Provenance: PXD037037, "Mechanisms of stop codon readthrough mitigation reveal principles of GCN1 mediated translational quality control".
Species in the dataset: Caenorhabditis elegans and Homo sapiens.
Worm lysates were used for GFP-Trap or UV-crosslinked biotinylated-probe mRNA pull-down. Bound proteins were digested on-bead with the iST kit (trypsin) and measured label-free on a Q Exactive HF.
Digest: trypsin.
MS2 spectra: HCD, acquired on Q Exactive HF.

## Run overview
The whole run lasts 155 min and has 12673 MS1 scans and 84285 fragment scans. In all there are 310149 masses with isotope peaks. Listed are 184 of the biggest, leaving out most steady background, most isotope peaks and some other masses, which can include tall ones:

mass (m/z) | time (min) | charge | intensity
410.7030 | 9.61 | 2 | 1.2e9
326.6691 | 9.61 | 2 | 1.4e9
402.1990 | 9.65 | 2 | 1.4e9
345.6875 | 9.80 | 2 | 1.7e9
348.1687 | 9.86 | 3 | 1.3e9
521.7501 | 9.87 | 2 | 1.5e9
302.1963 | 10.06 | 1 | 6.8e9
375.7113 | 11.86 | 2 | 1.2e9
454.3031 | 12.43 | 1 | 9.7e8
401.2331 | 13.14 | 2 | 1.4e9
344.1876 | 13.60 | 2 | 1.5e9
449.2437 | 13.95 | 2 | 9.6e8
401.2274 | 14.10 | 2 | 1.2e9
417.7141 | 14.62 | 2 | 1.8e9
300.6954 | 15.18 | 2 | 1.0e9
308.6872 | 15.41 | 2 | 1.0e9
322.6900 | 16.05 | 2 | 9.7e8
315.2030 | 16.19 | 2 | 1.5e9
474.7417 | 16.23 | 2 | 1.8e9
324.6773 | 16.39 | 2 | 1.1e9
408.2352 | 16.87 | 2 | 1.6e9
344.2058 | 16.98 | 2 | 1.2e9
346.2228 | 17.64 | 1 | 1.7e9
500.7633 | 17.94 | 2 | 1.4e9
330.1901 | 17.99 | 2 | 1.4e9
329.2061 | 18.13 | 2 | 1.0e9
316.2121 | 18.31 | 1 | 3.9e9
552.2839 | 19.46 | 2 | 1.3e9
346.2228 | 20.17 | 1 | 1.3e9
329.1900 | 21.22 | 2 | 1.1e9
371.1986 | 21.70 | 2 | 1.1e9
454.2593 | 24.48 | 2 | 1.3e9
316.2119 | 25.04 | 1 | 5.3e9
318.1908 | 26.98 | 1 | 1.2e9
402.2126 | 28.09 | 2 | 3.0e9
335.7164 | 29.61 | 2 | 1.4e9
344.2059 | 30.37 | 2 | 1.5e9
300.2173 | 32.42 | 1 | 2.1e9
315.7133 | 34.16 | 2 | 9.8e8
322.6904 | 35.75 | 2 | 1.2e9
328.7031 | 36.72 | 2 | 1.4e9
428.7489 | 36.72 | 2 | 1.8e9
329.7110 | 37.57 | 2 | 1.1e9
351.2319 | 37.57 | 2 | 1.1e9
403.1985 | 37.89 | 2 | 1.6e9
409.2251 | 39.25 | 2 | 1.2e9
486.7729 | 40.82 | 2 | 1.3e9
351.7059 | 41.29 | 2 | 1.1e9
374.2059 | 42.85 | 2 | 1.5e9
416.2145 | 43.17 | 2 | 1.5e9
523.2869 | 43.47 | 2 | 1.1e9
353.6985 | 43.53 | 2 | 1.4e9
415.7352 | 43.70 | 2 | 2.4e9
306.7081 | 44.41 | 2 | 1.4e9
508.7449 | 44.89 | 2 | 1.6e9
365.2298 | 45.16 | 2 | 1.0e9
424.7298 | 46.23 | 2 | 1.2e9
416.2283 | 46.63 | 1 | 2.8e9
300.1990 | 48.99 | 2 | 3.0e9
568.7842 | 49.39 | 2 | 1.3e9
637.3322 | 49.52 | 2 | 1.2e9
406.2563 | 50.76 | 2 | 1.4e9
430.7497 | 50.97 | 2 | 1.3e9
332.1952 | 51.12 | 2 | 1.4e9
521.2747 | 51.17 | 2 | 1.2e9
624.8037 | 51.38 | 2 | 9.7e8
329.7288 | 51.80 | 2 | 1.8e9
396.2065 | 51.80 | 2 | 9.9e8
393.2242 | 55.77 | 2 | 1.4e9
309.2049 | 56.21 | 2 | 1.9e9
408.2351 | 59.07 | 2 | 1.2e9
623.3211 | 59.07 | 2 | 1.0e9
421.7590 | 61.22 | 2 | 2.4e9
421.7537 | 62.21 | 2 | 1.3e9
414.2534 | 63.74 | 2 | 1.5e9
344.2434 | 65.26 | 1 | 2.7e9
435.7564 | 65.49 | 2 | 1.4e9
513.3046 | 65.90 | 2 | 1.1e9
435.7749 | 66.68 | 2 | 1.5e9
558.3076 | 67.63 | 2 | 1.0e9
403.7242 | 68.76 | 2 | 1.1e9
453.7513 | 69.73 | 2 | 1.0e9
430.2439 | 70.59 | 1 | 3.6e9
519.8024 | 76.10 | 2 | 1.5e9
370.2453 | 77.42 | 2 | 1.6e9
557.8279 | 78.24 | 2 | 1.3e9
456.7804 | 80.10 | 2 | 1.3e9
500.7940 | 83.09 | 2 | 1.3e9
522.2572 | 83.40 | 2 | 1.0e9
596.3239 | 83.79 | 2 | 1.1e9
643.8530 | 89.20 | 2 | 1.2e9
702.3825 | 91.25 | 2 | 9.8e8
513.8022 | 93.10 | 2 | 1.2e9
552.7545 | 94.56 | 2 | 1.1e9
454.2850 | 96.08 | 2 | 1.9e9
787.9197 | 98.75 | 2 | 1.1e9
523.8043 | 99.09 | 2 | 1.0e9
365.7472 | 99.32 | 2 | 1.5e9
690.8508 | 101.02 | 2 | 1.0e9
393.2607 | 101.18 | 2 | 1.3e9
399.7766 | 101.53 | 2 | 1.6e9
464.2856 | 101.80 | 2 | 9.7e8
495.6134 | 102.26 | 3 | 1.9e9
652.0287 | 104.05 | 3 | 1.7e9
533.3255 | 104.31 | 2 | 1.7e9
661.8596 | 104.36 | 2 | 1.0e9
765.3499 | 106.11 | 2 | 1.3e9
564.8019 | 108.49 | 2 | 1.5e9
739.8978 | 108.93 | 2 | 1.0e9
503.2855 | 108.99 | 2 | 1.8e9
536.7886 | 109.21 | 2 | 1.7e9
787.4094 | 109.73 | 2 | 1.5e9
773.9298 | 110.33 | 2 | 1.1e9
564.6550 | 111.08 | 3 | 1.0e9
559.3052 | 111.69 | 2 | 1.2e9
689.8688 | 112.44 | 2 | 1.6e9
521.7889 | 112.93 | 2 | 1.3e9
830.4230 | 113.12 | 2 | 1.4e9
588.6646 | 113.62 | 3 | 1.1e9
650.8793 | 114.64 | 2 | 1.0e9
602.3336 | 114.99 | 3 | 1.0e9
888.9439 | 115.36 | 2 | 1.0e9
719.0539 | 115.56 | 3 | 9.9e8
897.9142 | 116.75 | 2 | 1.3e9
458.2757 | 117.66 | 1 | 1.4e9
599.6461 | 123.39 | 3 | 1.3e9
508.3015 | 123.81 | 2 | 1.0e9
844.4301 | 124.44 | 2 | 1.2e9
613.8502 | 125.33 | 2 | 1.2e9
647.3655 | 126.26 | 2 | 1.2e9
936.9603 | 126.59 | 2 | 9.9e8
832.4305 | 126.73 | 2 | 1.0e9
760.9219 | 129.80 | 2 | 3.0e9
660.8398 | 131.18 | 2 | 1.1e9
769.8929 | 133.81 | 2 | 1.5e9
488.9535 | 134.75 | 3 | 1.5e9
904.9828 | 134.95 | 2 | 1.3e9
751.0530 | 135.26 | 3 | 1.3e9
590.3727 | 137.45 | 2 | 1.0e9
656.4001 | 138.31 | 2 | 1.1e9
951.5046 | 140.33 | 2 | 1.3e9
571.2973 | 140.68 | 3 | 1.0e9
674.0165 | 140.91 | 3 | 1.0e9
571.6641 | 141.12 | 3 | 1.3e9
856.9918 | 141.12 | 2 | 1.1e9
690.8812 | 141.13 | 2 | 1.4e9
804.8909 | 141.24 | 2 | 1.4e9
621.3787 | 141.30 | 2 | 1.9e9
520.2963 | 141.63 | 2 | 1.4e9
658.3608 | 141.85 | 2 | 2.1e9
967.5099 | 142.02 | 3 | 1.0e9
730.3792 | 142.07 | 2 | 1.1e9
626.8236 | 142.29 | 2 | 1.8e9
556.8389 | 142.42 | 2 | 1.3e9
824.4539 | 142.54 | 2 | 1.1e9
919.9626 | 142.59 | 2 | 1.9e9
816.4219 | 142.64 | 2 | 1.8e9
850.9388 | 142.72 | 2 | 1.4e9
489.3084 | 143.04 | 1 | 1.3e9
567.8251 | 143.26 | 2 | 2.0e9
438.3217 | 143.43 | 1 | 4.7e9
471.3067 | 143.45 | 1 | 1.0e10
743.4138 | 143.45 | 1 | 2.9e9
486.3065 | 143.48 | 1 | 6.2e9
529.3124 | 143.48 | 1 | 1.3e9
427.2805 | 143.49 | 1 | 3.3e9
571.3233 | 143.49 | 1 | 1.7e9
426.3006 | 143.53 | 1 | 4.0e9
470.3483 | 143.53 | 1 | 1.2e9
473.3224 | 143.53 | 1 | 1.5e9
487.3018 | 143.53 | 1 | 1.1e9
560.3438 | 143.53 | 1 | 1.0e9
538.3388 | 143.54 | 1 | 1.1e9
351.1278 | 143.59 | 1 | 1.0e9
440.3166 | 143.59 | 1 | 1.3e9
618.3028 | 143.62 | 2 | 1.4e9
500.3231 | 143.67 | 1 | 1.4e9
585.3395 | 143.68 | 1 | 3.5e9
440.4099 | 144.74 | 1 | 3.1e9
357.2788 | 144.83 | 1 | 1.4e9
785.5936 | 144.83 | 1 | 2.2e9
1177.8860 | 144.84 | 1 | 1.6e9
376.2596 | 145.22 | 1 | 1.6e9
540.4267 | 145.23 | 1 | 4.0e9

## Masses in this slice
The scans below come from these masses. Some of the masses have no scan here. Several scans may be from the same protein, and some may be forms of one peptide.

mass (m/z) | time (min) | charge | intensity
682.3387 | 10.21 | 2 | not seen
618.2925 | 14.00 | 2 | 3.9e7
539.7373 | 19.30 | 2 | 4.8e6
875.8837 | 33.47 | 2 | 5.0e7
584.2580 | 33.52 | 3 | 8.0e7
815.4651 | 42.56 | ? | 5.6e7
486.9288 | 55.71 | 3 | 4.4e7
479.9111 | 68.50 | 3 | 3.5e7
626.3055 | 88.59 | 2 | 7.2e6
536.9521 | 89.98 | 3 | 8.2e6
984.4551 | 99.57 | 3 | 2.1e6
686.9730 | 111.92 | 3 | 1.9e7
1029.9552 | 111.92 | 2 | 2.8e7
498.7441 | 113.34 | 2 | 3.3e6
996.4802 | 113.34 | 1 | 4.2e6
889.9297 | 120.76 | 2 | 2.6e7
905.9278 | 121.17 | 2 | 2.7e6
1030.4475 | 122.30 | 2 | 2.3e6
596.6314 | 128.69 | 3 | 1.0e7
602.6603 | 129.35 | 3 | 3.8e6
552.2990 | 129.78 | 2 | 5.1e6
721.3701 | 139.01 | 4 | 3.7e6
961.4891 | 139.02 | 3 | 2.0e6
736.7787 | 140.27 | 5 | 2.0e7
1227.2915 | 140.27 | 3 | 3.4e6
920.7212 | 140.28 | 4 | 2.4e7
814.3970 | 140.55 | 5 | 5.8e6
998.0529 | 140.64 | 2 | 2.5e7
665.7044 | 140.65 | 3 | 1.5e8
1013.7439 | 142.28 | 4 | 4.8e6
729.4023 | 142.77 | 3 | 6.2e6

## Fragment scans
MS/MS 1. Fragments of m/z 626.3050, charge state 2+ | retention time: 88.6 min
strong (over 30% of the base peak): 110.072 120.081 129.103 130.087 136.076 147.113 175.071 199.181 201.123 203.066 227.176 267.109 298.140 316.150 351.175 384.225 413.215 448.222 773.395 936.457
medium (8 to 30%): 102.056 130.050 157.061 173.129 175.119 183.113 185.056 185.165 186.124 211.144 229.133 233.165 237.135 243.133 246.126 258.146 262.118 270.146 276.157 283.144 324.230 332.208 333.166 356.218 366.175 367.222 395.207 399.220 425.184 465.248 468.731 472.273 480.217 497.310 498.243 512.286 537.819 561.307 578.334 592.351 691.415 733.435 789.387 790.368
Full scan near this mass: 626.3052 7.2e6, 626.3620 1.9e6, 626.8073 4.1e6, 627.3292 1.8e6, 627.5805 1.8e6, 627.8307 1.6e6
Putative peptide: not identified

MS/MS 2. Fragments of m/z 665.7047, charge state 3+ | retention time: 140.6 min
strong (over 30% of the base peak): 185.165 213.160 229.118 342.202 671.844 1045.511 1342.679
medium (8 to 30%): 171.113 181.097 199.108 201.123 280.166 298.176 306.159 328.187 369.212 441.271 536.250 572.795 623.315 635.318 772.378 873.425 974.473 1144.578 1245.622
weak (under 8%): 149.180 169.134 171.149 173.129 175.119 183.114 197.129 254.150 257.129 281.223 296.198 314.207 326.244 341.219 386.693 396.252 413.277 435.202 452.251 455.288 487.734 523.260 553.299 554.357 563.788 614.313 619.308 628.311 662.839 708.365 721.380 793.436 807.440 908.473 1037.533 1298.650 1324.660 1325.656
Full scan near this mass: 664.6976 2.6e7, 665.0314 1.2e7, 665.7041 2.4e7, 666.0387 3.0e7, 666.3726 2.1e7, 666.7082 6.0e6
Putative peptide: LVLDIVPTVATTHVTEMR, 99%
Fragment assignments: 169.134 -> int VP-CO, 171.113 -> int VA, 173.129 -> int TV-CO, 175.119 -> y1, 181.097 -> int PT-H2O, 183.114 -> int TV-H2O, 185.165 -> a2, 197.129 -> int VP, 199.108 -> int PT, 201.123 -> int TV, 213.160 -> b2, 229.118 -> int LD, 280.166 -> int VPT-H2O, 298.176 -> int VPT, 306.159 -> y2, 326.244 -> b3, 328.187 -> int VLD, 342.202 -> int LDI, 369.212 -> int PTVA, 386.693 -> y6²⁺, 413.277 -> a4, 435.202 -> y3, 441.271 -> b4, 523.260 -> y9²⁺, 536.250 -> y4, 554.357 -> b5, 563.788 -> y10-H2O²⁺, 572.795 -> y10²⁺, 614.313 -> y11-H2O²⁺, 623.315 -> y11²⁺, 635.318 -> y5, 662.839 -> y12-H2O²⁺, 671.844 -> y12²⁺, 721.380 -> y13²⁺, 772.378 -> y6, 873.425 -> y7, 974.473 -> y8, 1045.511 -> y9, 1144.578 -> y10, 1245.622 -> y11, 1324.660 -> y12-H2O, 1325.656 -> y12-NH3, 1342.679 -> y12

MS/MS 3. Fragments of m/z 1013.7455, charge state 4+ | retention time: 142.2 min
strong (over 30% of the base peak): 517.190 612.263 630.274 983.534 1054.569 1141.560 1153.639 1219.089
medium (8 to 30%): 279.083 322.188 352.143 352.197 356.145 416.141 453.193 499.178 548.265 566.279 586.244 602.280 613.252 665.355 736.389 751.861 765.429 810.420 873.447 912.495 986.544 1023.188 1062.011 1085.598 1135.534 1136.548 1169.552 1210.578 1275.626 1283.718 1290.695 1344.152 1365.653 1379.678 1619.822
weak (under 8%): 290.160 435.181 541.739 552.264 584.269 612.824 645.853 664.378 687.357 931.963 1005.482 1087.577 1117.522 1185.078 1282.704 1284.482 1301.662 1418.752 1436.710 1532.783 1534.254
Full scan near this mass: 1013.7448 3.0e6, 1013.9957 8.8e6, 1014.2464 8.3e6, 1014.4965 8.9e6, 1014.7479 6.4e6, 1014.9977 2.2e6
Putative peptide: M(+15.99)MHTIPEEPVLAHIVSQMENESNQHVAAFTYNVLR, 80% / MM(+15.99)HTIPEEPVLAHIVSQMENESNQHVAAFTYNVLR, 20%
Too few site-determining ions to place the modification firmly.
Fragment assignments for the leading candidate: 279.083 -> b2, 322.188 -> int LAH, 352.143 -> b3-CH4SO, 352.197 -> int HTI, 356.145 -> int PEE, 416.141 -> b3, 453.193 -> b4-CH4SO, 499.178 -> b4-H2O, 517.190 -> b4, 541.739 -> b9²⁺, 552.264 -> int PEEPV, 566.279 -> b5-CH4SO, 602.280 -> a5, 612.263 -> b5-H2O, 630.274 -> b5, 645.853 -> y11²⁺, 664.378 -> y5, 665.355 -> int PEEPVL, 751.861 -> b13²⁺, 765.429 -> y6, 810.420 -> y14²⁺, 912.495 -> y7, 931.963 -> y16²⁺, 983.534 -> y8, 1023.188 -> y27³⁺, 1054.569 -> y9, 1062.011 -> y18²⁺, 1117.522 -> y19-NH3²⁺, 1141.560 -> y30³⁺, 1153.639 -> y10, 1169.552 -> y20²⁺, 1210.578 -> y21-NH3²⁺, 1219.089 -> y21²⁺, 1275.626 -> y22²⁺, 1290.695 -> y11, 1301.662 -> b12-CH4SO, 1344.152 -> y23²⁺, 1365.653 -> b12, 1379.678 -> y24²⁺, 1418.752 -> y12, 1532.783 -> y13, 1619.822 -> y14

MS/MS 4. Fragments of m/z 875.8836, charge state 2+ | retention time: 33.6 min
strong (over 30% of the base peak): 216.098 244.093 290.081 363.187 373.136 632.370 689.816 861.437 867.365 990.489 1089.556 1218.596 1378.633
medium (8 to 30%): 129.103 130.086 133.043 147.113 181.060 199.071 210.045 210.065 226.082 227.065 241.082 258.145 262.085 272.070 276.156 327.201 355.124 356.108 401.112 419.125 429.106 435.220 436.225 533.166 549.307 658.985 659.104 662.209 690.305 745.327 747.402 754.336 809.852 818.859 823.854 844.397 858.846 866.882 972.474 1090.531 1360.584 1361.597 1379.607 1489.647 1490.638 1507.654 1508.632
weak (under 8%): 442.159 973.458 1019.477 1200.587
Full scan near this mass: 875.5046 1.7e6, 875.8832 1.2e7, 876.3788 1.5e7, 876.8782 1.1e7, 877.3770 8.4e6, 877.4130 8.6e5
Putative peptide: NEEC(+57.02)EVENDRISEK, 99%
Fragment assignments: 129.103 -> y1-H2O, 130.086 -> y1-NH3, 133.043 -> imm C(cam), 147.113 -> y1, 216.098 -> a2, 226.082 -> b2-H2O, 227.065 -> b2-NH3, 244.093 -> b2, 258.145 -> y2-H2O, 262.085 -> int EC(+57.02)-CO, 272.070 -> int EC(+57.02)-H2O, 276.156 -> y2, 290.081 -> int EC(+57.02), 355.124 -> b3-H2O, 356.108 -> b3-NH3, 363.187 -> y3, 373.136 -> b3, 401.112 -> int EEC(+57.02)-H2O, 419.125 -> int EEC(+57.02), 533.166 -> b4, 632.370 -> y5, 662.209 -> b5, 689.816 -> y11²⁺, 745.327 -> y12-H2O²⁺, 747.402 -> y6, 754.336 -> y12²⁺, 809.852 -> y13-H2O²⁺, 818.859 -> y13²⁺, 861.437 -> y7, 866.882 -> p-H2O²⁺, 867.365 -> p-NH3²⁺, 972.474 -> y8-H2O, 973.458 -> y8-NH3, 990.489 -> y8, 1089.556 -> y9, 1200.587 -> y10-H2O, 1218.596 -> y10, 1361.597 -> y11-NH3, 1378.633 -> y11, 1489.647 -> y12-H2O, 1490.638 -> y12-NH3

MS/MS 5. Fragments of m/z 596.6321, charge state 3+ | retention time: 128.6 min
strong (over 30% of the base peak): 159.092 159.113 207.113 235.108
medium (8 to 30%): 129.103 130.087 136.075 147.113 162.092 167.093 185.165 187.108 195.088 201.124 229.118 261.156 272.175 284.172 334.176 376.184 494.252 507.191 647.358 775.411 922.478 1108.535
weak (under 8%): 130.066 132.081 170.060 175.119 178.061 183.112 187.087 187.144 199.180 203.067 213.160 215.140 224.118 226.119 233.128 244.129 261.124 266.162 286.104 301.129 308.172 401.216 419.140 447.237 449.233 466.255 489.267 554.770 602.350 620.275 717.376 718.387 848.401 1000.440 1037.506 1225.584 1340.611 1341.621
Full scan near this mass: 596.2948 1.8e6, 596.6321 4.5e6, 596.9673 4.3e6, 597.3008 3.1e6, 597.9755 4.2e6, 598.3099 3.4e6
Putative peptide: SVWIGHPYMDIIDNK, 99%
Fragment assignments: 129.103 -> y1-H2O, 130.087 -> y1-NH3, 136.075 -> imm Y, 147.113 -> y1, 159.092 -> imm W, 159.113 -> a2, 187.108 -> b2, 244.129 -> y2-NH3, 261.156 -> y2, 308.172 -> int IGH, 376.184 -> y3, 489.267 -> y4, 494.252 -> int WIGH, 507.191 -> int PYMD, 554.770 -> y9²⁺, 602.350 -> y5, 620.275 -> int PYMDI, 717.376 -> y6, 1108.535 -> y9

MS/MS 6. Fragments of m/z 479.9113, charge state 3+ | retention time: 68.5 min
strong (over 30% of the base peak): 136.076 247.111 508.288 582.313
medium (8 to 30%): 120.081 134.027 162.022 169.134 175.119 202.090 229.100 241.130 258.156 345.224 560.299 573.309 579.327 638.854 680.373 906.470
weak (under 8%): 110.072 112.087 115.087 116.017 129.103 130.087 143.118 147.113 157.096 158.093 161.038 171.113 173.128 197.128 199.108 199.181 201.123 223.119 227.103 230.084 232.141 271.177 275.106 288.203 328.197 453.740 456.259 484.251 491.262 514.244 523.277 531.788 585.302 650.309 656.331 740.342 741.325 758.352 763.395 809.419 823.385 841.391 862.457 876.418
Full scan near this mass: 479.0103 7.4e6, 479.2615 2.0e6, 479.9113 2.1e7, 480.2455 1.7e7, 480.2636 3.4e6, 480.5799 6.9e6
Putative peptide: no reliable match

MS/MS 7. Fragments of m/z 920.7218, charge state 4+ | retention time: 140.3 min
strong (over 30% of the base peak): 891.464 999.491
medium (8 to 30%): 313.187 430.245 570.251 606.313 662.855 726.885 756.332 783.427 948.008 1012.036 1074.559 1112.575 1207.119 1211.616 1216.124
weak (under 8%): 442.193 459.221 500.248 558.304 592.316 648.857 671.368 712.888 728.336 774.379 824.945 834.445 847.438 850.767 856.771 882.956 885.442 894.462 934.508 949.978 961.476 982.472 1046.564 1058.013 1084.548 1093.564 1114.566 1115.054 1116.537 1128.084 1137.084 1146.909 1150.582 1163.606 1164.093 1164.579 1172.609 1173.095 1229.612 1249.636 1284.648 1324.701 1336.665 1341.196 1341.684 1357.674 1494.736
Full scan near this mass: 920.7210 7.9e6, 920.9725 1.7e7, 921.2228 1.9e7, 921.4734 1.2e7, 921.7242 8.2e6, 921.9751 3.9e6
Putative peptide: LQAVDDRYIHLQLTDIQYSASHIPQSEQWPK, 99%
Fragment assignments: 313.187 -> b3, 430.245 -> y3, 442.193 -> int PQSE, 500.248 -> y8²⁺, 558.304 -> y4, 570.251 -> int PQSEQ, 606.313 -> b10²⁺, 662.855 -> b11²⁺, 726.885 -> b12²⁺, 756.332 -> int PQSEQW, 774.379 -> y6, 783.427 -> b13²⁺, 824.945 -> b14-H2O²⁺, 856.771 -> b22³⁺, 882.956 -> b15-NH3²⁺, 891.464 -> b15²⁺, 894.462 -> b23³⁺, 948.008 -> b16²⁺, 949.978 -> y16²⁺, 961.476 -> b8, 982.472 -> y8-NH3, 999.491 -> y8, 1012.036 -> b17²⁺, 1046.564 -> a9, 1058.013 -> y18²⁺, 1074.559 -> b9, 1093.564 -> b18²⁺, 1112.575 -> y9, 1128.084 -> b19-H2O²⁺, 1137.084 -> b19²⁺, 1146.909 -> y29³⁺, 1163.606 -> b20-H2O²⁺, 1164.093 -> b20-NH3²⁺, 1172.609 -> b20²⁺, 1207.119 -> b21-H2O²⁺, 1211.616 -> b10, 1216.124 -> b21²⁺, 1249.636 -> y10, 1284.648 -> b22²⁺, 1324.701 -> b11, 1336.665 -> y11, 1341.196 -> b23²⁺, 1494.736 -> y13

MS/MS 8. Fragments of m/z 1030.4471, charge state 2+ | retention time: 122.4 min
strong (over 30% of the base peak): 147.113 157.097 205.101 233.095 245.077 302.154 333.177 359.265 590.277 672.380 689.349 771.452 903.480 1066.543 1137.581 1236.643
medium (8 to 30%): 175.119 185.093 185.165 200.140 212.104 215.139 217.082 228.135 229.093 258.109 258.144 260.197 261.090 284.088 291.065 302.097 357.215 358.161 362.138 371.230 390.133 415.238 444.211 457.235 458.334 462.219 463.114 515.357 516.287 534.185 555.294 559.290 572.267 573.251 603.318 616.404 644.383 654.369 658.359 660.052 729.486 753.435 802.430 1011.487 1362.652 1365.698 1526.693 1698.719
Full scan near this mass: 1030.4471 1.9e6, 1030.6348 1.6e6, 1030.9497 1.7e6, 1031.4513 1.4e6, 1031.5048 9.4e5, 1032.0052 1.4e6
Putative peptide: TMEGDC(+57.02)EVAYTIVQEGEK at M+1, 60% / something unlisted, 40%
Fragment assignments: 147.113 -> y1, 200.140 -> int VQ-CO, 205.101 -> a2, 215.139 -> int TI, 228.135 -> int VQ, 233.095 -> b2, 258.109 -> int QE, 258.144 -> y2-H2O, 261.090 -> int ME, 284.088 -> int EGD-H2O, 302.097 -> int EGD, 333.177 -> y3, 362.138 -> b3, 444.211 -> y4-H2O, 462.219 -> y4, 534.185 -> b5, 572.267 -> y5-H2O, 573.251 -> y5-NH3, 590.277 -> y5, 689.349 -> y6, 802.430 -> y7, 903.480 -> y8, 1066.543 -> y9, 1137.581 -> y10, 1236.643 -> y11, 1365.698 -> y12

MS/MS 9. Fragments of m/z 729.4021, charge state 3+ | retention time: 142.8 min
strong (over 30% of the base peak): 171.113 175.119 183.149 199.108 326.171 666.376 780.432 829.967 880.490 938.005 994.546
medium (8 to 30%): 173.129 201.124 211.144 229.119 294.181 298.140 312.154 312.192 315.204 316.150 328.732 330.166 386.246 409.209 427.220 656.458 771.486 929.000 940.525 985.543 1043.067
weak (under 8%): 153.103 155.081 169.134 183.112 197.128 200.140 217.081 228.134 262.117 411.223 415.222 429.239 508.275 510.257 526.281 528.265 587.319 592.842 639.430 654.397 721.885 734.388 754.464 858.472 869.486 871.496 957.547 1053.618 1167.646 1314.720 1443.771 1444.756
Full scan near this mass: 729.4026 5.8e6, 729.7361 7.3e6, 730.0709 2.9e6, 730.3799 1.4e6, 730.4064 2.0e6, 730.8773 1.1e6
Putative peptide: TPLDTVVEFNIADDLLVRR, 99%
Fragment assignments: 171.113 -> a2, 173.129 -> int TV-CO, 175.119 -> y1, 183.112 -> int TV-H2O, 183.149 -> int PL-CO, 199.108 -> b2, 200.140 -> int NI-CO, 201.124 -> int TV, 211.144 -> int PL, 217.081 -> int DT, 228.134 -> int NI, 229.119 -> int LD, 262.117 -> int FN, 294.181 -> b3-H2O, 298.140 -> int DTV-H2O, 312.154 -> int LDT-H2O, 312.192 -> b3, 316.150 -> int DTV, 326.171 -> int PLD, 328.732 -> y5²⁺, 330.166 -> int LDT, 386.246 -> y6²⁺, 409.209 -> b4-H2O, 415.222 -> int DTVV, 427.220 -> b4, 510.257 -> b5-H2O, 528.265 -> b5, 592.842 -> y10²⁺, 639.430 -> y5-NH3, 656.458 -> y5, 666.376 -> y11²⁺, 754.464 -> y6-NH3, 771.486 -> y6, 780.432 -> y13²⁺, 829.967 -> y14²⁺, 869.486 -> y7-NH3, 880.490 -> y15²⁺, 929.000 -> y16-H2O²⁺, 938.005 -> y16²⁺, 940.525 -> y8-NH3, 957.547 -> y8, 985.543 -> y17-H2O²⁺, 994.546 -> y17²⁺, 1043.067 -> y18²⁺, 1167.646 -> y10-NH3, 1314.720 -> y11-NH3, 1443.771 -> y12-NH3

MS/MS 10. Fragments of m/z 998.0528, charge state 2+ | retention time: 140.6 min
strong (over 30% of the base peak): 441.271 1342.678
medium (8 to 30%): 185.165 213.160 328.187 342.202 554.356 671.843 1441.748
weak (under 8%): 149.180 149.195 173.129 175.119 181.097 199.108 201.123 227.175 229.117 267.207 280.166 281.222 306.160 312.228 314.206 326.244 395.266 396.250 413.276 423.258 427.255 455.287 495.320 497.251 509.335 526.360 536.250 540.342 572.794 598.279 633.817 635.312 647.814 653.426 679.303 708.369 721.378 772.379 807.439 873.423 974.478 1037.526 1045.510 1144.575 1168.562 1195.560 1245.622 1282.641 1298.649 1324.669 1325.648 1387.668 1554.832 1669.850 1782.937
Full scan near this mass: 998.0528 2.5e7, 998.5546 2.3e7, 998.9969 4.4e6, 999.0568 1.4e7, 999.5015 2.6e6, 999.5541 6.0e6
The same neutral mass as scan 2, in a different charge state and at about the same time. The peaks in common include scan 2's y8, y9, y10, y10²⁺, y11, y12, y12²⁺ and y13²⁺.
Putative peptide: LVLDIVPTVATTHVTEMR, 99%
Fragment assignments: 173.129 -> int TV-CO, 175.119 -> y1, 181.097 -> int PT-H2O, 185.165 -> a2, 199.108 -> int PT, 201.123 -> int TV, 213.160 -> b2, 229.117 -> int LD, 306.160 -> y2, 326.244 -> b3, 328.187 -> int VLD, 342.202 -> int LDI, 413.276 -> a4, 423.258 -> b4-H2O, 441.271 -> b4, 526.360 -> a5, 536.250 -> y4, 554.356 -> b5, 572.794 -> y10²⁺, 635.312 -> y5, 653.426 -> b6, 671.843 -> y12²⁺, 721.378 -> y13²⁺, 772.379 -> y6, 873.423 -> y7, 974.478 -> y8, 1045.510 -> y9, 1144.575 -> y10, 1245.622 -> y11, 1324.669 -> y12-H2O, 1325.648 -> y12-NH3, 1342.678 -> y12, 1441.748 -> y13, 1554.832 -> y14, 1669.850 -> y15, 1782.937 -> y16

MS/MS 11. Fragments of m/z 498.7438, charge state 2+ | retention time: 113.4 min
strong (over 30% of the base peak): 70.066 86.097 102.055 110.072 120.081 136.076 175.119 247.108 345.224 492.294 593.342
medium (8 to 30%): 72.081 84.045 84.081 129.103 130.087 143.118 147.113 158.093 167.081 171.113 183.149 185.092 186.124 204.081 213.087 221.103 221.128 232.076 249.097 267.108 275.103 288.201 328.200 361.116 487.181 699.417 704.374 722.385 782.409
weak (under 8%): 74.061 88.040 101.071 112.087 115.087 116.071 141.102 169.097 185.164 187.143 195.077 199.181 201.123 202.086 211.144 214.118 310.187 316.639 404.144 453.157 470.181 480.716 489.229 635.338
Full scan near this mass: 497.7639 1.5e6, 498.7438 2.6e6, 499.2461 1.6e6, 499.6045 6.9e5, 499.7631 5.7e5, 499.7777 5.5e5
Putative peptide: (-17.03)-QYETFGLR, 99%
Fragment assignments: 74.061 -> imm T, 84.045 -> a1, 86.097 -> imm L/I, 101.071 -> imm Q, 102.055 -> imm E, 112.087 -> imm R-NH3, 120.081 -> imm F, 136.076 -> imm Y, 143.118 -> int GL-CO, 158.093 -> y1-NH3, 171.113 -> int GL, 175.119 -> y1, 247.108 -> a2, 275.103 -> b2, 288.201 -> y2, 328.200 -> y3-NH3, 345.224 -> y3, 404.144 -> b3, 487.181 -> b4-H2O, 492.294 -> y4, 593.342 -> y5, 704.374 -> y6-H2O, 722.385 -> y6

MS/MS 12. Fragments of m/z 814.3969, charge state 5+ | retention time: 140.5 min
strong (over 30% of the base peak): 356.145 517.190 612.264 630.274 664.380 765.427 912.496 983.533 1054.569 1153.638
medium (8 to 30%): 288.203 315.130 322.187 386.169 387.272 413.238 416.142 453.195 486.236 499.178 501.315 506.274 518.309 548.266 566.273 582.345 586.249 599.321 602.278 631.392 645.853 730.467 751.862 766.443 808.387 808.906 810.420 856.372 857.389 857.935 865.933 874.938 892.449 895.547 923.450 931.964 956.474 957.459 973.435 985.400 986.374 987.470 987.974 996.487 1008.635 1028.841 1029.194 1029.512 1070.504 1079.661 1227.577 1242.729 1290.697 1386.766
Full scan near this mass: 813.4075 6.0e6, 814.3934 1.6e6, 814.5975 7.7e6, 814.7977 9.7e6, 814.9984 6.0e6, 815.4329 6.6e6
Putative peptide: M(+15.99)MHTIPEEPVLAHIVSQM(+15.99)ENESNQHVAAFTYNVLR, 70% / MM(+15.99)HTIPEEPVLAHIVSQM(+15.99)ENESNQHVAAFTYNVLR, 30%
Too few site-determining ions to place the modification firmly.
Fragment assignments for the leading candidate: 288.203 -> y2, 322.187 -> int LAH, 356.145 -> int PEE, 387.272 -> y3, 416.142 -> b3, 453.195 -> b4-CH4SO, 499.178 -> b4-H2O, 501.315 -> y4, 517.190 -> b4, 518.309 -> int PVLAH, 566.273 -> b5-CH4SO, 602.278 -> a5, 612.264 -> b5-H2O, 630.274 -> b5, 631.392 -> int PVLAHI, 645.853 -> y11²⁺, 664.380 -> y5, 751.862 -> b13²⁺, 765.427 -> y6, 810.420 -> y14²⁺, 856.372 -> b7, 857.935 -> b15²⁺, 865.933 -> y15-H2O²⁺, 874.938 -> y15²⁺, 892.449 -> b16-H2O²⁺, 912.496 -> y7, 923.450 -> y16-NH3²⁺, 931.964 -> y16²⁺, 956.474 -> b17-H2O²⁺, 983.533 -> y8, 987.470 -> y17-H2O²⁺, 987.974 -> y17-NH3²⁺, 996.487 -> y17²⁺, 1054.569 -> y9, 1153.638 -> y10, 1290.697 -> y11

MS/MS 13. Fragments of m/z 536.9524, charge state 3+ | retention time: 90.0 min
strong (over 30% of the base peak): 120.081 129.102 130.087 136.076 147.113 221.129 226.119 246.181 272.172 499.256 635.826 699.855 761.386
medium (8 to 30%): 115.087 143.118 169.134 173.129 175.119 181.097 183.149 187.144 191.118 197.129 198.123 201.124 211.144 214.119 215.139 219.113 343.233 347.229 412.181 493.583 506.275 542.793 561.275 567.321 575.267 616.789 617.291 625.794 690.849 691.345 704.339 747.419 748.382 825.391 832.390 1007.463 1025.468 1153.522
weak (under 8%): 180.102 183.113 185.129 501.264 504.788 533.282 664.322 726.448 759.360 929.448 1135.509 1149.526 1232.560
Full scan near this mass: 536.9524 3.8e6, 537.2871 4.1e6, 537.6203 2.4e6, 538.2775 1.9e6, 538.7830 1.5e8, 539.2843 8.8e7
Putative peptide: LPQGEVRFDGYTVK, 99%
Fragment assignments: 120.081 -> imm F, 129.102 -> y1-H2O, 130.087 -> y1-NH3, 136.076 -> imm Y, 147.113 -> y1, 173.129 -> int TV-CO, 183.113 -> int TV-H2O, 183.149 -> a2, 198.123 -> int PQ-CO, 201.124 -> int TV, 211.144 -> b2, 226.119 -> int PQ, 246.181 -> y2, 347.229 -> y3, 412.181 -> int PQGE, 499.256 -> y13³⁺, 542.793 -> y9²⁺, 635.826 -> y11²⁺, 690.849 -> y12-H2O²⁺, 691.345 -> y12-NH3²⁺, 699.855 -> y12²⁺, 748.382 -> y13²⁺

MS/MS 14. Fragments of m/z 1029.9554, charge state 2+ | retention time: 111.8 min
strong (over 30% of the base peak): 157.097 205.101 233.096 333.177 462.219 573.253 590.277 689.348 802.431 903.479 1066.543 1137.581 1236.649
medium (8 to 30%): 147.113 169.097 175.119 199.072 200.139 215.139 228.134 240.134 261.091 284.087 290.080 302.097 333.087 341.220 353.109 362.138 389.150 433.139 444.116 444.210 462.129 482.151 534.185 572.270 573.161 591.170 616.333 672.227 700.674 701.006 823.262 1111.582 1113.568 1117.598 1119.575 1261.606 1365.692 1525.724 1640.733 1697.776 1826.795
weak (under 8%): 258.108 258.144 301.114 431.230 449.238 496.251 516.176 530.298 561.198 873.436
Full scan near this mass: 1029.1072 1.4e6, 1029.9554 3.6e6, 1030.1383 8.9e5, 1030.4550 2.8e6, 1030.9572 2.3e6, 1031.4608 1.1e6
Putative peptide: TMEGDC(+57.02)EVAYTIVQEGEK, 99%
Fragment assignments: 147.113 -> y1, 200.139 -> int VQ-CO, 205.101 -> a2, 215.139 -> int TI, 228.134 -> int VQ, 233.096 -> b2, 258.108 -> int QE, 258.144 -> y2-H2O, 261.091 -> int ME, 284.087 -> int EGD-H2O, 290.080 -> int C(+57.02)E, 302.097 -> int EGD, 333.087 -> int GDC(+57.02), 333.177 -> y3, 341.220 -> int IVQ, 362.138 -> b3, 389.150 -> int C(+57.02)EV, 433.139 -> int MEGD, 444.210 -> y4-H2O, 449.238 -> int AYTI, 462.129 -> int EGDC(+57.02), 462.219 -> y4, 516.176 -> b5-H2O, 534.185 -> b5, 572.270 -> y5-H2O, 573.253 -> y5-NH3, 590.277 -> y5, 689.348 -> y6, 802.431 -> y7, 823.262 -> b7, 903.479 -> y8, 1066.543 -> y9, 1119.575 -> y10-H2O, 1137.581 -> y10, 1236.649 -> y11, 1365.692 -> y12, 1525.724 -> y13, 1697.776 -> y15

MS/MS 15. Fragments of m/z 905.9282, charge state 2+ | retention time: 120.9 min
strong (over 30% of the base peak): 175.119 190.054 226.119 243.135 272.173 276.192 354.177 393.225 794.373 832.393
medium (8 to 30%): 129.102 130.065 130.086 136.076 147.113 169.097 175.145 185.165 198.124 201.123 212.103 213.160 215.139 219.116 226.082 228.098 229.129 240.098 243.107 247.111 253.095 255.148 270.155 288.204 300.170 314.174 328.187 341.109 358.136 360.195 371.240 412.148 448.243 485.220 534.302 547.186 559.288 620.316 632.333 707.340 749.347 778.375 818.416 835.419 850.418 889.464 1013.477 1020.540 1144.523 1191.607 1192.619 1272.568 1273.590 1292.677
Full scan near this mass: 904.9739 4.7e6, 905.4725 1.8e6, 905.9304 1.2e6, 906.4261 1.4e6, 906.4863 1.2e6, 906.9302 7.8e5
Putative peptide: LEAPQQMYW(+31.99)NTELR, 80% / LEAPQQM(+31.99)YWNTELR, 5% / something unlisted, 15%
Too few site-determining ions to place the modification firmly.
Fragment assignments for the leading candidate: 136.076 -> imm Y, 175.119 -> y1, 215.139 -> a2, 243.135 -> b2, 288.204 -> y2, 314.174 -> b3, 354.177 -> int PQQ, 485.220 -> int PQQM, 632.333 -> y5, 749.347 -> y11²⁺, 832.393 -> y6-H2O, 850.418 -> y6, 1013.477 -> y7, 1144.523 -> y8, 1272.568 -> y9

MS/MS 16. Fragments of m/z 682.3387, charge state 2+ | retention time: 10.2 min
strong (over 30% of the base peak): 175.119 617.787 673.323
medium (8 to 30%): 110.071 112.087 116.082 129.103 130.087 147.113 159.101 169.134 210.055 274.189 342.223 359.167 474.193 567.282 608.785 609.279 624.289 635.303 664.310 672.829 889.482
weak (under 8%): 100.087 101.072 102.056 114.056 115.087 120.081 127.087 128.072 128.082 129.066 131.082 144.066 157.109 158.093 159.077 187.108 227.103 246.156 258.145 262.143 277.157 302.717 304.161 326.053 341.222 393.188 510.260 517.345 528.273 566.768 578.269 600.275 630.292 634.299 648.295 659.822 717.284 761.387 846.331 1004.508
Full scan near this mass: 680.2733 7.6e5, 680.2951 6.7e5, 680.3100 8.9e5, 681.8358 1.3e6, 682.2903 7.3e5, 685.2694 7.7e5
Putative peptide: RSDDNEETLRK at M+1, 98%
Fragment assignments: 102.056 -> imm E, 112.087 -> imm R-NH3, 129.103 -> y1-H2O, 130.087 -> y1-NH3, 147.113 -> y1, 359.167 -> b3, 474.193 -> b4, 517.345 -> y4, 600.275 -> b10-NH3²⁺, 608.785 -> b10²⁺, 672.829 -> p-H2O²⁺, 673.323 -> p-NH3²⁺, 717.284 -> b6, 846.331 -> b7, 889.482 -> y7, 1004.508 -> y8

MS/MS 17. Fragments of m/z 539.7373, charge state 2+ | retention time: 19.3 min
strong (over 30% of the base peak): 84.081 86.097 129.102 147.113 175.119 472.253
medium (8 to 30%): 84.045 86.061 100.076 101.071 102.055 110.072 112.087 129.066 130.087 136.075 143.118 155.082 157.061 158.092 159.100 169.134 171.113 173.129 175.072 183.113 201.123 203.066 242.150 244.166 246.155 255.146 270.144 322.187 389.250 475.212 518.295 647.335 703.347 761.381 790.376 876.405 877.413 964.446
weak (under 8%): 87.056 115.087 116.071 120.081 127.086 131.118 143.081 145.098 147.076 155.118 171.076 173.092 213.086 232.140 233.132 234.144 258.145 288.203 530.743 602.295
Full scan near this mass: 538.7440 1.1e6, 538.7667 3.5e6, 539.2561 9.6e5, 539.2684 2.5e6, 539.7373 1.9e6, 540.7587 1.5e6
Putative peptide: SDDNEETLR, 99%
Fragment assignments: 84.045 -> imm E-H2O, 86.097 -> imm L/I, 87.056 -> imm N, 102.055 -> imm E, 112.087 -> imm R-NH3, 158.092 -> y1-NH3, 175.072 -> a2, 175.119 -> y1, 203.066 -> b2, 288.203 -> y2, 389.250 -> y3, 518.295 -> y4, 647.335 -> y5, 761.381 -> y6, 876.405 -> y7

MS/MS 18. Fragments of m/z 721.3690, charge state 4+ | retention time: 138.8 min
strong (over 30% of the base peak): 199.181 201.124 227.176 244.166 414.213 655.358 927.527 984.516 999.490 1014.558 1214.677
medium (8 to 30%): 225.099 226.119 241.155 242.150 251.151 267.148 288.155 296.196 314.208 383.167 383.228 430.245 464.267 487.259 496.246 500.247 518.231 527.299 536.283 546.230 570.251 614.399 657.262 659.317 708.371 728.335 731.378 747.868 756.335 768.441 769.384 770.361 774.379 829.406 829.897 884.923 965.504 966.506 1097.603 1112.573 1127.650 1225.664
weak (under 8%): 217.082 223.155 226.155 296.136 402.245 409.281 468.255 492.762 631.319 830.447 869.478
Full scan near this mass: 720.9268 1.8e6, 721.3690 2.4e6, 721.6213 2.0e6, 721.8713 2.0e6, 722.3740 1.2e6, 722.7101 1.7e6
Against scan 7, this peptide measures about 797.41 Da lighter. Shared peaks include scan 7's y3, y6, y8, y8²⁺ and y9. Moved by the same mass, divided by the ion's charge: that scan's b10 to 414.213 (b3 here), b11 to 527.299 (b4 here), b15²⁺ to 492.762 (b8²⁺ here).
Putative peptide: YIHLQLTDIQYSASHIPQSEQWPK, 99%
Fragment assignments: 226.155 -> y2-H2O, 244.166 -> y2, 296.136 -> int ASH, 383.167 -> int SASH, 414.213 -> b3, 430.245 -> y3, 492.762 -> b8²⁺, 500.247 -> y8²⁺, 527.299 -> b4, 570.251 -> int PQSEQ, 655.358 -> b5, 747.868 -> y13²⁺, 756.335 -> int PQSEQW, 768.441 -> b6, 774.379 -> y6, 829.406 -> y14²⁺, 869.478 -> b7, 884.923 -> y15-NH3²⁺, 966.506 -> b8-H2O, 984.516 -> b8, 999.490 -> y8, 1097.603 -> b9, 1112.573 -> y9, 1225.664 -> b10

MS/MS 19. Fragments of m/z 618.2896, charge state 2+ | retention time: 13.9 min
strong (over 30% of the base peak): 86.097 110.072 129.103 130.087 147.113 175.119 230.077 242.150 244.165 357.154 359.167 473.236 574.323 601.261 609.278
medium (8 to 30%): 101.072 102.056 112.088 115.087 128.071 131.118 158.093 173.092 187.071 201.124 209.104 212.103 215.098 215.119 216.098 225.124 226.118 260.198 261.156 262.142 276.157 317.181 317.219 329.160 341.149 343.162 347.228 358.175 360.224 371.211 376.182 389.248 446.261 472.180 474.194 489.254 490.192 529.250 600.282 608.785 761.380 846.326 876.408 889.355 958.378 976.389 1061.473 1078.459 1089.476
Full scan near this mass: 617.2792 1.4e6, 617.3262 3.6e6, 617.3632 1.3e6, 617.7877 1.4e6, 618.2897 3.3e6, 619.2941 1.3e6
Putative peptide: RSDDNEETLR at M+1, 80% / EETREEDSIK, 5% / something unlisted, 15%
More than one sequence is compatible with the scan.
Fragment assignments for the leading candidate: 86.097 -> imm L/I, 102.056 -> imm E, 112.088 -> imm R-NH3, 158.093 -> y1-NH3, 175.119 -> y1, 359.167 -> b3, 389.248 -> y3, 474.194 -> b4, 608.785 -> p-H2O²⁺, 609.278 -> p-NH3²⁺, 761.380 -> y6, 846.326 -> b7, 876.408 -> y7, 1078.459 -> y9

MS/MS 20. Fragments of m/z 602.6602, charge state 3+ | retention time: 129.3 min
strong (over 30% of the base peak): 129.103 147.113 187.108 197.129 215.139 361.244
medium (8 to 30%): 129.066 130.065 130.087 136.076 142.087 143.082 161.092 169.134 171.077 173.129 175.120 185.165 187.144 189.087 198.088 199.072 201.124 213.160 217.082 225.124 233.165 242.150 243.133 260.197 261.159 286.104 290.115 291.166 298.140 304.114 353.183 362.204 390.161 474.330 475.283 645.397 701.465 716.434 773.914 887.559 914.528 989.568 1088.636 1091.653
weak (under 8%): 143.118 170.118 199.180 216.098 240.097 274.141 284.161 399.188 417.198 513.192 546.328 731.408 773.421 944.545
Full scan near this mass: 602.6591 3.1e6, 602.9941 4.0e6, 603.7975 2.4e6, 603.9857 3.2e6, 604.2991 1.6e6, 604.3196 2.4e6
Putative peptide: EIQSEQGFK(+58.01)NLITLK, 75% / something unlisted, 25%
Fragment assignments: 129.103 -> y1-H2O, 130.087 -> y1-NH3, 147.113 -> y1, 215.139 -> a2, 225.124 -> b2-H2O, 243.133 -> b2, 260.197 -> y2, 353.183 -> b3-H2O, 361.244 -> y3, 474.330 -> y4, 546.328 -> y9²⁺, 701.465 -> y6, 773.421 -> y13-H2O²⁺, 773.914 -> y13-NH3²⁺, 887.559 -> y7, 1091.653 -> y9

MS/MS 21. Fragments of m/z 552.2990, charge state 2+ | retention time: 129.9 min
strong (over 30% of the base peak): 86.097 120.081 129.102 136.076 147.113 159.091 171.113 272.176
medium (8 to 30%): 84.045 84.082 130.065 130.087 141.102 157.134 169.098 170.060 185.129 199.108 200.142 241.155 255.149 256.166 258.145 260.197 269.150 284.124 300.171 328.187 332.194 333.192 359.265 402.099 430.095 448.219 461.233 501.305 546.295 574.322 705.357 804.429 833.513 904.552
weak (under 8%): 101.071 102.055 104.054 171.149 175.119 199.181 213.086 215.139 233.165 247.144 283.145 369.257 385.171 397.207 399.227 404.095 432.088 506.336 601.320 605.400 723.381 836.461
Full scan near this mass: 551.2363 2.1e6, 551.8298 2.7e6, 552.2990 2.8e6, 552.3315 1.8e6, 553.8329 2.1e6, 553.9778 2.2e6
Putative peptide: WLVSAVDWK, 99%
Fragment assignments: 84.082 -> imm K-NH3, 86.097 -> imm L/I, 129.102 -> y1-H2O, 130.087 -> y1-NH3, 147.113 -> y1, 159.091 -> imm W, 258.145 -> int VSA, 272.176 -> a2, 300.171 -> b2, 333.192 -> y2, 448.219 -> y3, 705.357 -> y6, 804.429 -> y7
Probably co-isolated: TPADIVFVIK/2 at m/z 551.83, with 199.108 -> b2, 260.197 -> y2, 359.265 -> y3, 385.171 -> b4, 506.336 -> y4, 605.400 -> y5, 833.513 -> y7, 904.552 -> y8

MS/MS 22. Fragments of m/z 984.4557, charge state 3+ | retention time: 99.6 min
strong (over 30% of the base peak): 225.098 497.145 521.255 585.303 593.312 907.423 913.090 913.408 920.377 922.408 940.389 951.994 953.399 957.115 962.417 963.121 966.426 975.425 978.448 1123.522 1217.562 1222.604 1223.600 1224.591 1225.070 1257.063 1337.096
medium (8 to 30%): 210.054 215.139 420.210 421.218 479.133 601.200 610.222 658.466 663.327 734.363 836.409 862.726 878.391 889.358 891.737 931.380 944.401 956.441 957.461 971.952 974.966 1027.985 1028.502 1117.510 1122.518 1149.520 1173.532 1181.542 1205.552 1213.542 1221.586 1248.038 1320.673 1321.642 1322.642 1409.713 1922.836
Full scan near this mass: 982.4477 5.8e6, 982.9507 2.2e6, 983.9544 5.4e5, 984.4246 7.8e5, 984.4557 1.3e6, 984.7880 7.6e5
Putative peptide: TISHSQYQM(+31.99)STEEIDRQYETFGLR, 35% / something unlisted, 65%
Fragment assignments: 215.139 -> b2, 421.218 -> b4-H2O, 585.303 -> y9²⁺, 978.448 -> p-H2O³⁺, 1149.520 -> y18²⁺, 1213.542 -> y19²⁺, 1248.038 -> y20-H2O²⁺, 1257.063 -> y20²⁺

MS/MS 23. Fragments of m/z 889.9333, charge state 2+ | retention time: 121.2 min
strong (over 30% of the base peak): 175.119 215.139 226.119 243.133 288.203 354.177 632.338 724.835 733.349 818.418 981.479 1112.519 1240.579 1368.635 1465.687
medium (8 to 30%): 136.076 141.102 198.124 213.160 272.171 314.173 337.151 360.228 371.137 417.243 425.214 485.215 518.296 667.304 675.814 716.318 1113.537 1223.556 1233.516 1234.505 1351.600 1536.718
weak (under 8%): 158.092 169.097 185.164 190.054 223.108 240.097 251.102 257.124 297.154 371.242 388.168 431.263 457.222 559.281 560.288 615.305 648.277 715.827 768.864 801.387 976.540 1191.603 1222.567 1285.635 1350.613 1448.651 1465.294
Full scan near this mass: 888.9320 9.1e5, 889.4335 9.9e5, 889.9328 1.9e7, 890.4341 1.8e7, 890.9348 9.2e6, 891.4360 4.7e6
Putative peptide: LEAPQQMYWNTELR, 99%
Fragment assignments: 136.076 -> imm Y, 141.102 -> int AP-CO, 158.092 -> y1-NH3, 169.097 -> int AP, 175.119 -> y1, 198.124 -> int PQ-CO, 215.139 -> a2, 226.119 -> int PQ, 243.133 -> b2, 257.124 -> int QQ, 288.203 -> y2, 297.154 -> int APQ, 314.173 -> b3, 354.177 -> int PQQ, 388.168 -> int QQM, 417.243 -> y3, 425.214 -> int APQQ, 485.215 -> int PQQM, 518.296 -> y4, 615.305 -> y5-NH3, 632.338 -> y5, 648.277 -> int PQQMY, 675.814 -> y10-H2O²⁺, 724.835 -> y11-NH3²⁺, 733.349 -> y11²⁺, 768.864 -> y12²⁺, 801.387 -> y6-NH3, 818.418 -> y6, 981.479 -> y7, 1112.519 -> y8, 1222.567 -> y9-H2O, 1223.556 -> y9-NH3, 1240.579 -> y9, 1350.613 -> y10-H2O, 1351.600 -> y10-NH3, 1368.635 -> y10, 1448.651 -> y11-NH3, 1465.687 -> y11, 1536.718 -> y12

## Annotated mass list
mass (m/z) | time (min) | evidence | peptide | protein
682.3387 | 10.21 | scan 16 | RSDDNEETLRK at M+1 | let-754
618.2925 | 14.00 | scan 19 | RSDDNEETLR at M+1 (uncertain) | let-754, if the peptide is right
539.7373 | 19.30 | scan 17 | SDDNEETLR | let-754
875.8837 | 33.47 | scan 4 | NEEC(+57.02)EVENDRISEK | vit-5 (or a close relative)
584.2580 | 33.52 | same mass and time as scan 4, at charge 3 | NEEC(+57.02)EVENDRISEK | vit-5 (or a close relative)
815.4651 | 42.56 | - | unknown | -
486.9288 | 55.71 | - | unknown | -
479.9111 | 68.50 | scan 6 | unknown | -
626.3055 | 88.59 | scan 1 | unknown | -
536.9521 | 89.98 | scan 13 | LPQGEVRFDGYTVK | vit-5
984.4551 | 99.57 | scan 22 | TISHSQYQM(+31.99)STEEIDRQYETFGLR (only a guess) | vit-5 (or a close relative), if the peptide is right
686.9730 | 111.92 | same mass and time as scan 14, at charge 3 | TMEGDC(+57.02)EVAYTIVQEGEK | vit-5 (or a close relative)
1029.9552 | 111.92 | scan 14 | TMEGDC(+57.02)EVAYTIVQEGEK | vit-5 (or a close relative)
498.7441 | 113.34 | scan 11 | (-17.03)-QYETFGLR | vit-5 (or a close relative)
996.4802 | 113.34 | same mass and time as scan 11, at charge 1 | (-17.03)-QYETFGLR | vit-5 (or a close relative)
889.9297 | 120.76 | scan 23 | LEAPQQMYWNTELR | vit-5 (or a close relative)
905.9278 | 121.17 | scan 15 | LEAPQQMYW(+31.99)NTELR (site uncertain) | vit-5 (or a close relative)
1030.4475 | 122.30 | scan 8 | TMEGDC(+57.02)EVAYTIVQEGEK at M+1 (uncertain) | vit-5 (or a close relative), if the peptide is right
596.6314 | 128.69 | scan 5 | SVWIGHPYMDIIDNK | unc-132
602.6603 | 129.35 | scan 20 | EIQSEQGFK(+58.01)NLITLK (uncertain) | vit-5 (or a close relative), if the peptide is right
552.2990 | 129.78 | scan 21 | WLVSAVDWK | unc-132
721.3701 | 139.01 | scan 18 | YIHLQLTDIQYSASHIPQSEQWPK | vit-5
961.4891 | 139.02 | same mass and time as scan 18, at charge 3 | YIHLQLTDIQYSASHIPQSEQWPK | vit-5
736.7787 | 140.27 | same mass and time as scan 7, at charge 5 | LQAVDDRYIHLQLTDIQYSASHIPQSEQWPK | vit-5
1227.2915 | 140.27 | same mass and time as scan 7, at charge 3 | LQAVDDRYIHLQLTDIQYSASHIPQSEQWPK | vit-5
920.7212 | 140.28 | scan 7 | LQAVDDRYIHLQLTDIQYSASHIPQSEQWPK | vit-5
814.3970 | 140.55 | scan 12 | M(+15.99)MHTIPEEPVLAHIVSQM(+15.99)ENESNQHVAAFTYNVLR (site uncertain) | vit-5 (or a close relative)
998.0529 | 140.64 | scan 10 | LVLDIVPTVATTHVTEMR | vit-5 (or a close relative)
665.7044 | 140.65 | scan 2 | LVLDIVPTVATTHVTEMR | vit-5 (or a close relative)
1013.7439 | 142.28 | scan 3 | M(+15.99)MHTIPEEPVLAHIVSQMENESNQHVAAFTYNVLR (site uncertain) | vit-5 (or a close relative)
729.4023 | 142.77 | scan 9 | TPLDTVVEFNIADDLLVRR | let-754

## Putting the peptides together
- Scans 2, 3, 4, 7, 10, 11, 12, 13, 14, 15, 18 and 23: 9 peptides of Vitellogenin-5 (vit-5, P06125). These scans cover residues 60-90, 177-194, 583-617, 866-883, 977-984, 1082-1095, 1409-1422 and 1471-1484 of its 1603 residues. 6 of the peptides could also come from a close relative. Scans 8, 20 and 22 may belong here too.
- Scans 5 and 21: 2 peptides of NadR/Ttd14 AAA domain-containing protein (unc-132, O01619). These scans cover residues 271-285 and 322-330 of its 501 residues.
- Scans 9, 16 and 17: 3 peptides of Adenylate kinase (let-754, P34346). These scans cover residues 131-149 and 186-196 of its 251 residues. Scan 19 may belong here too.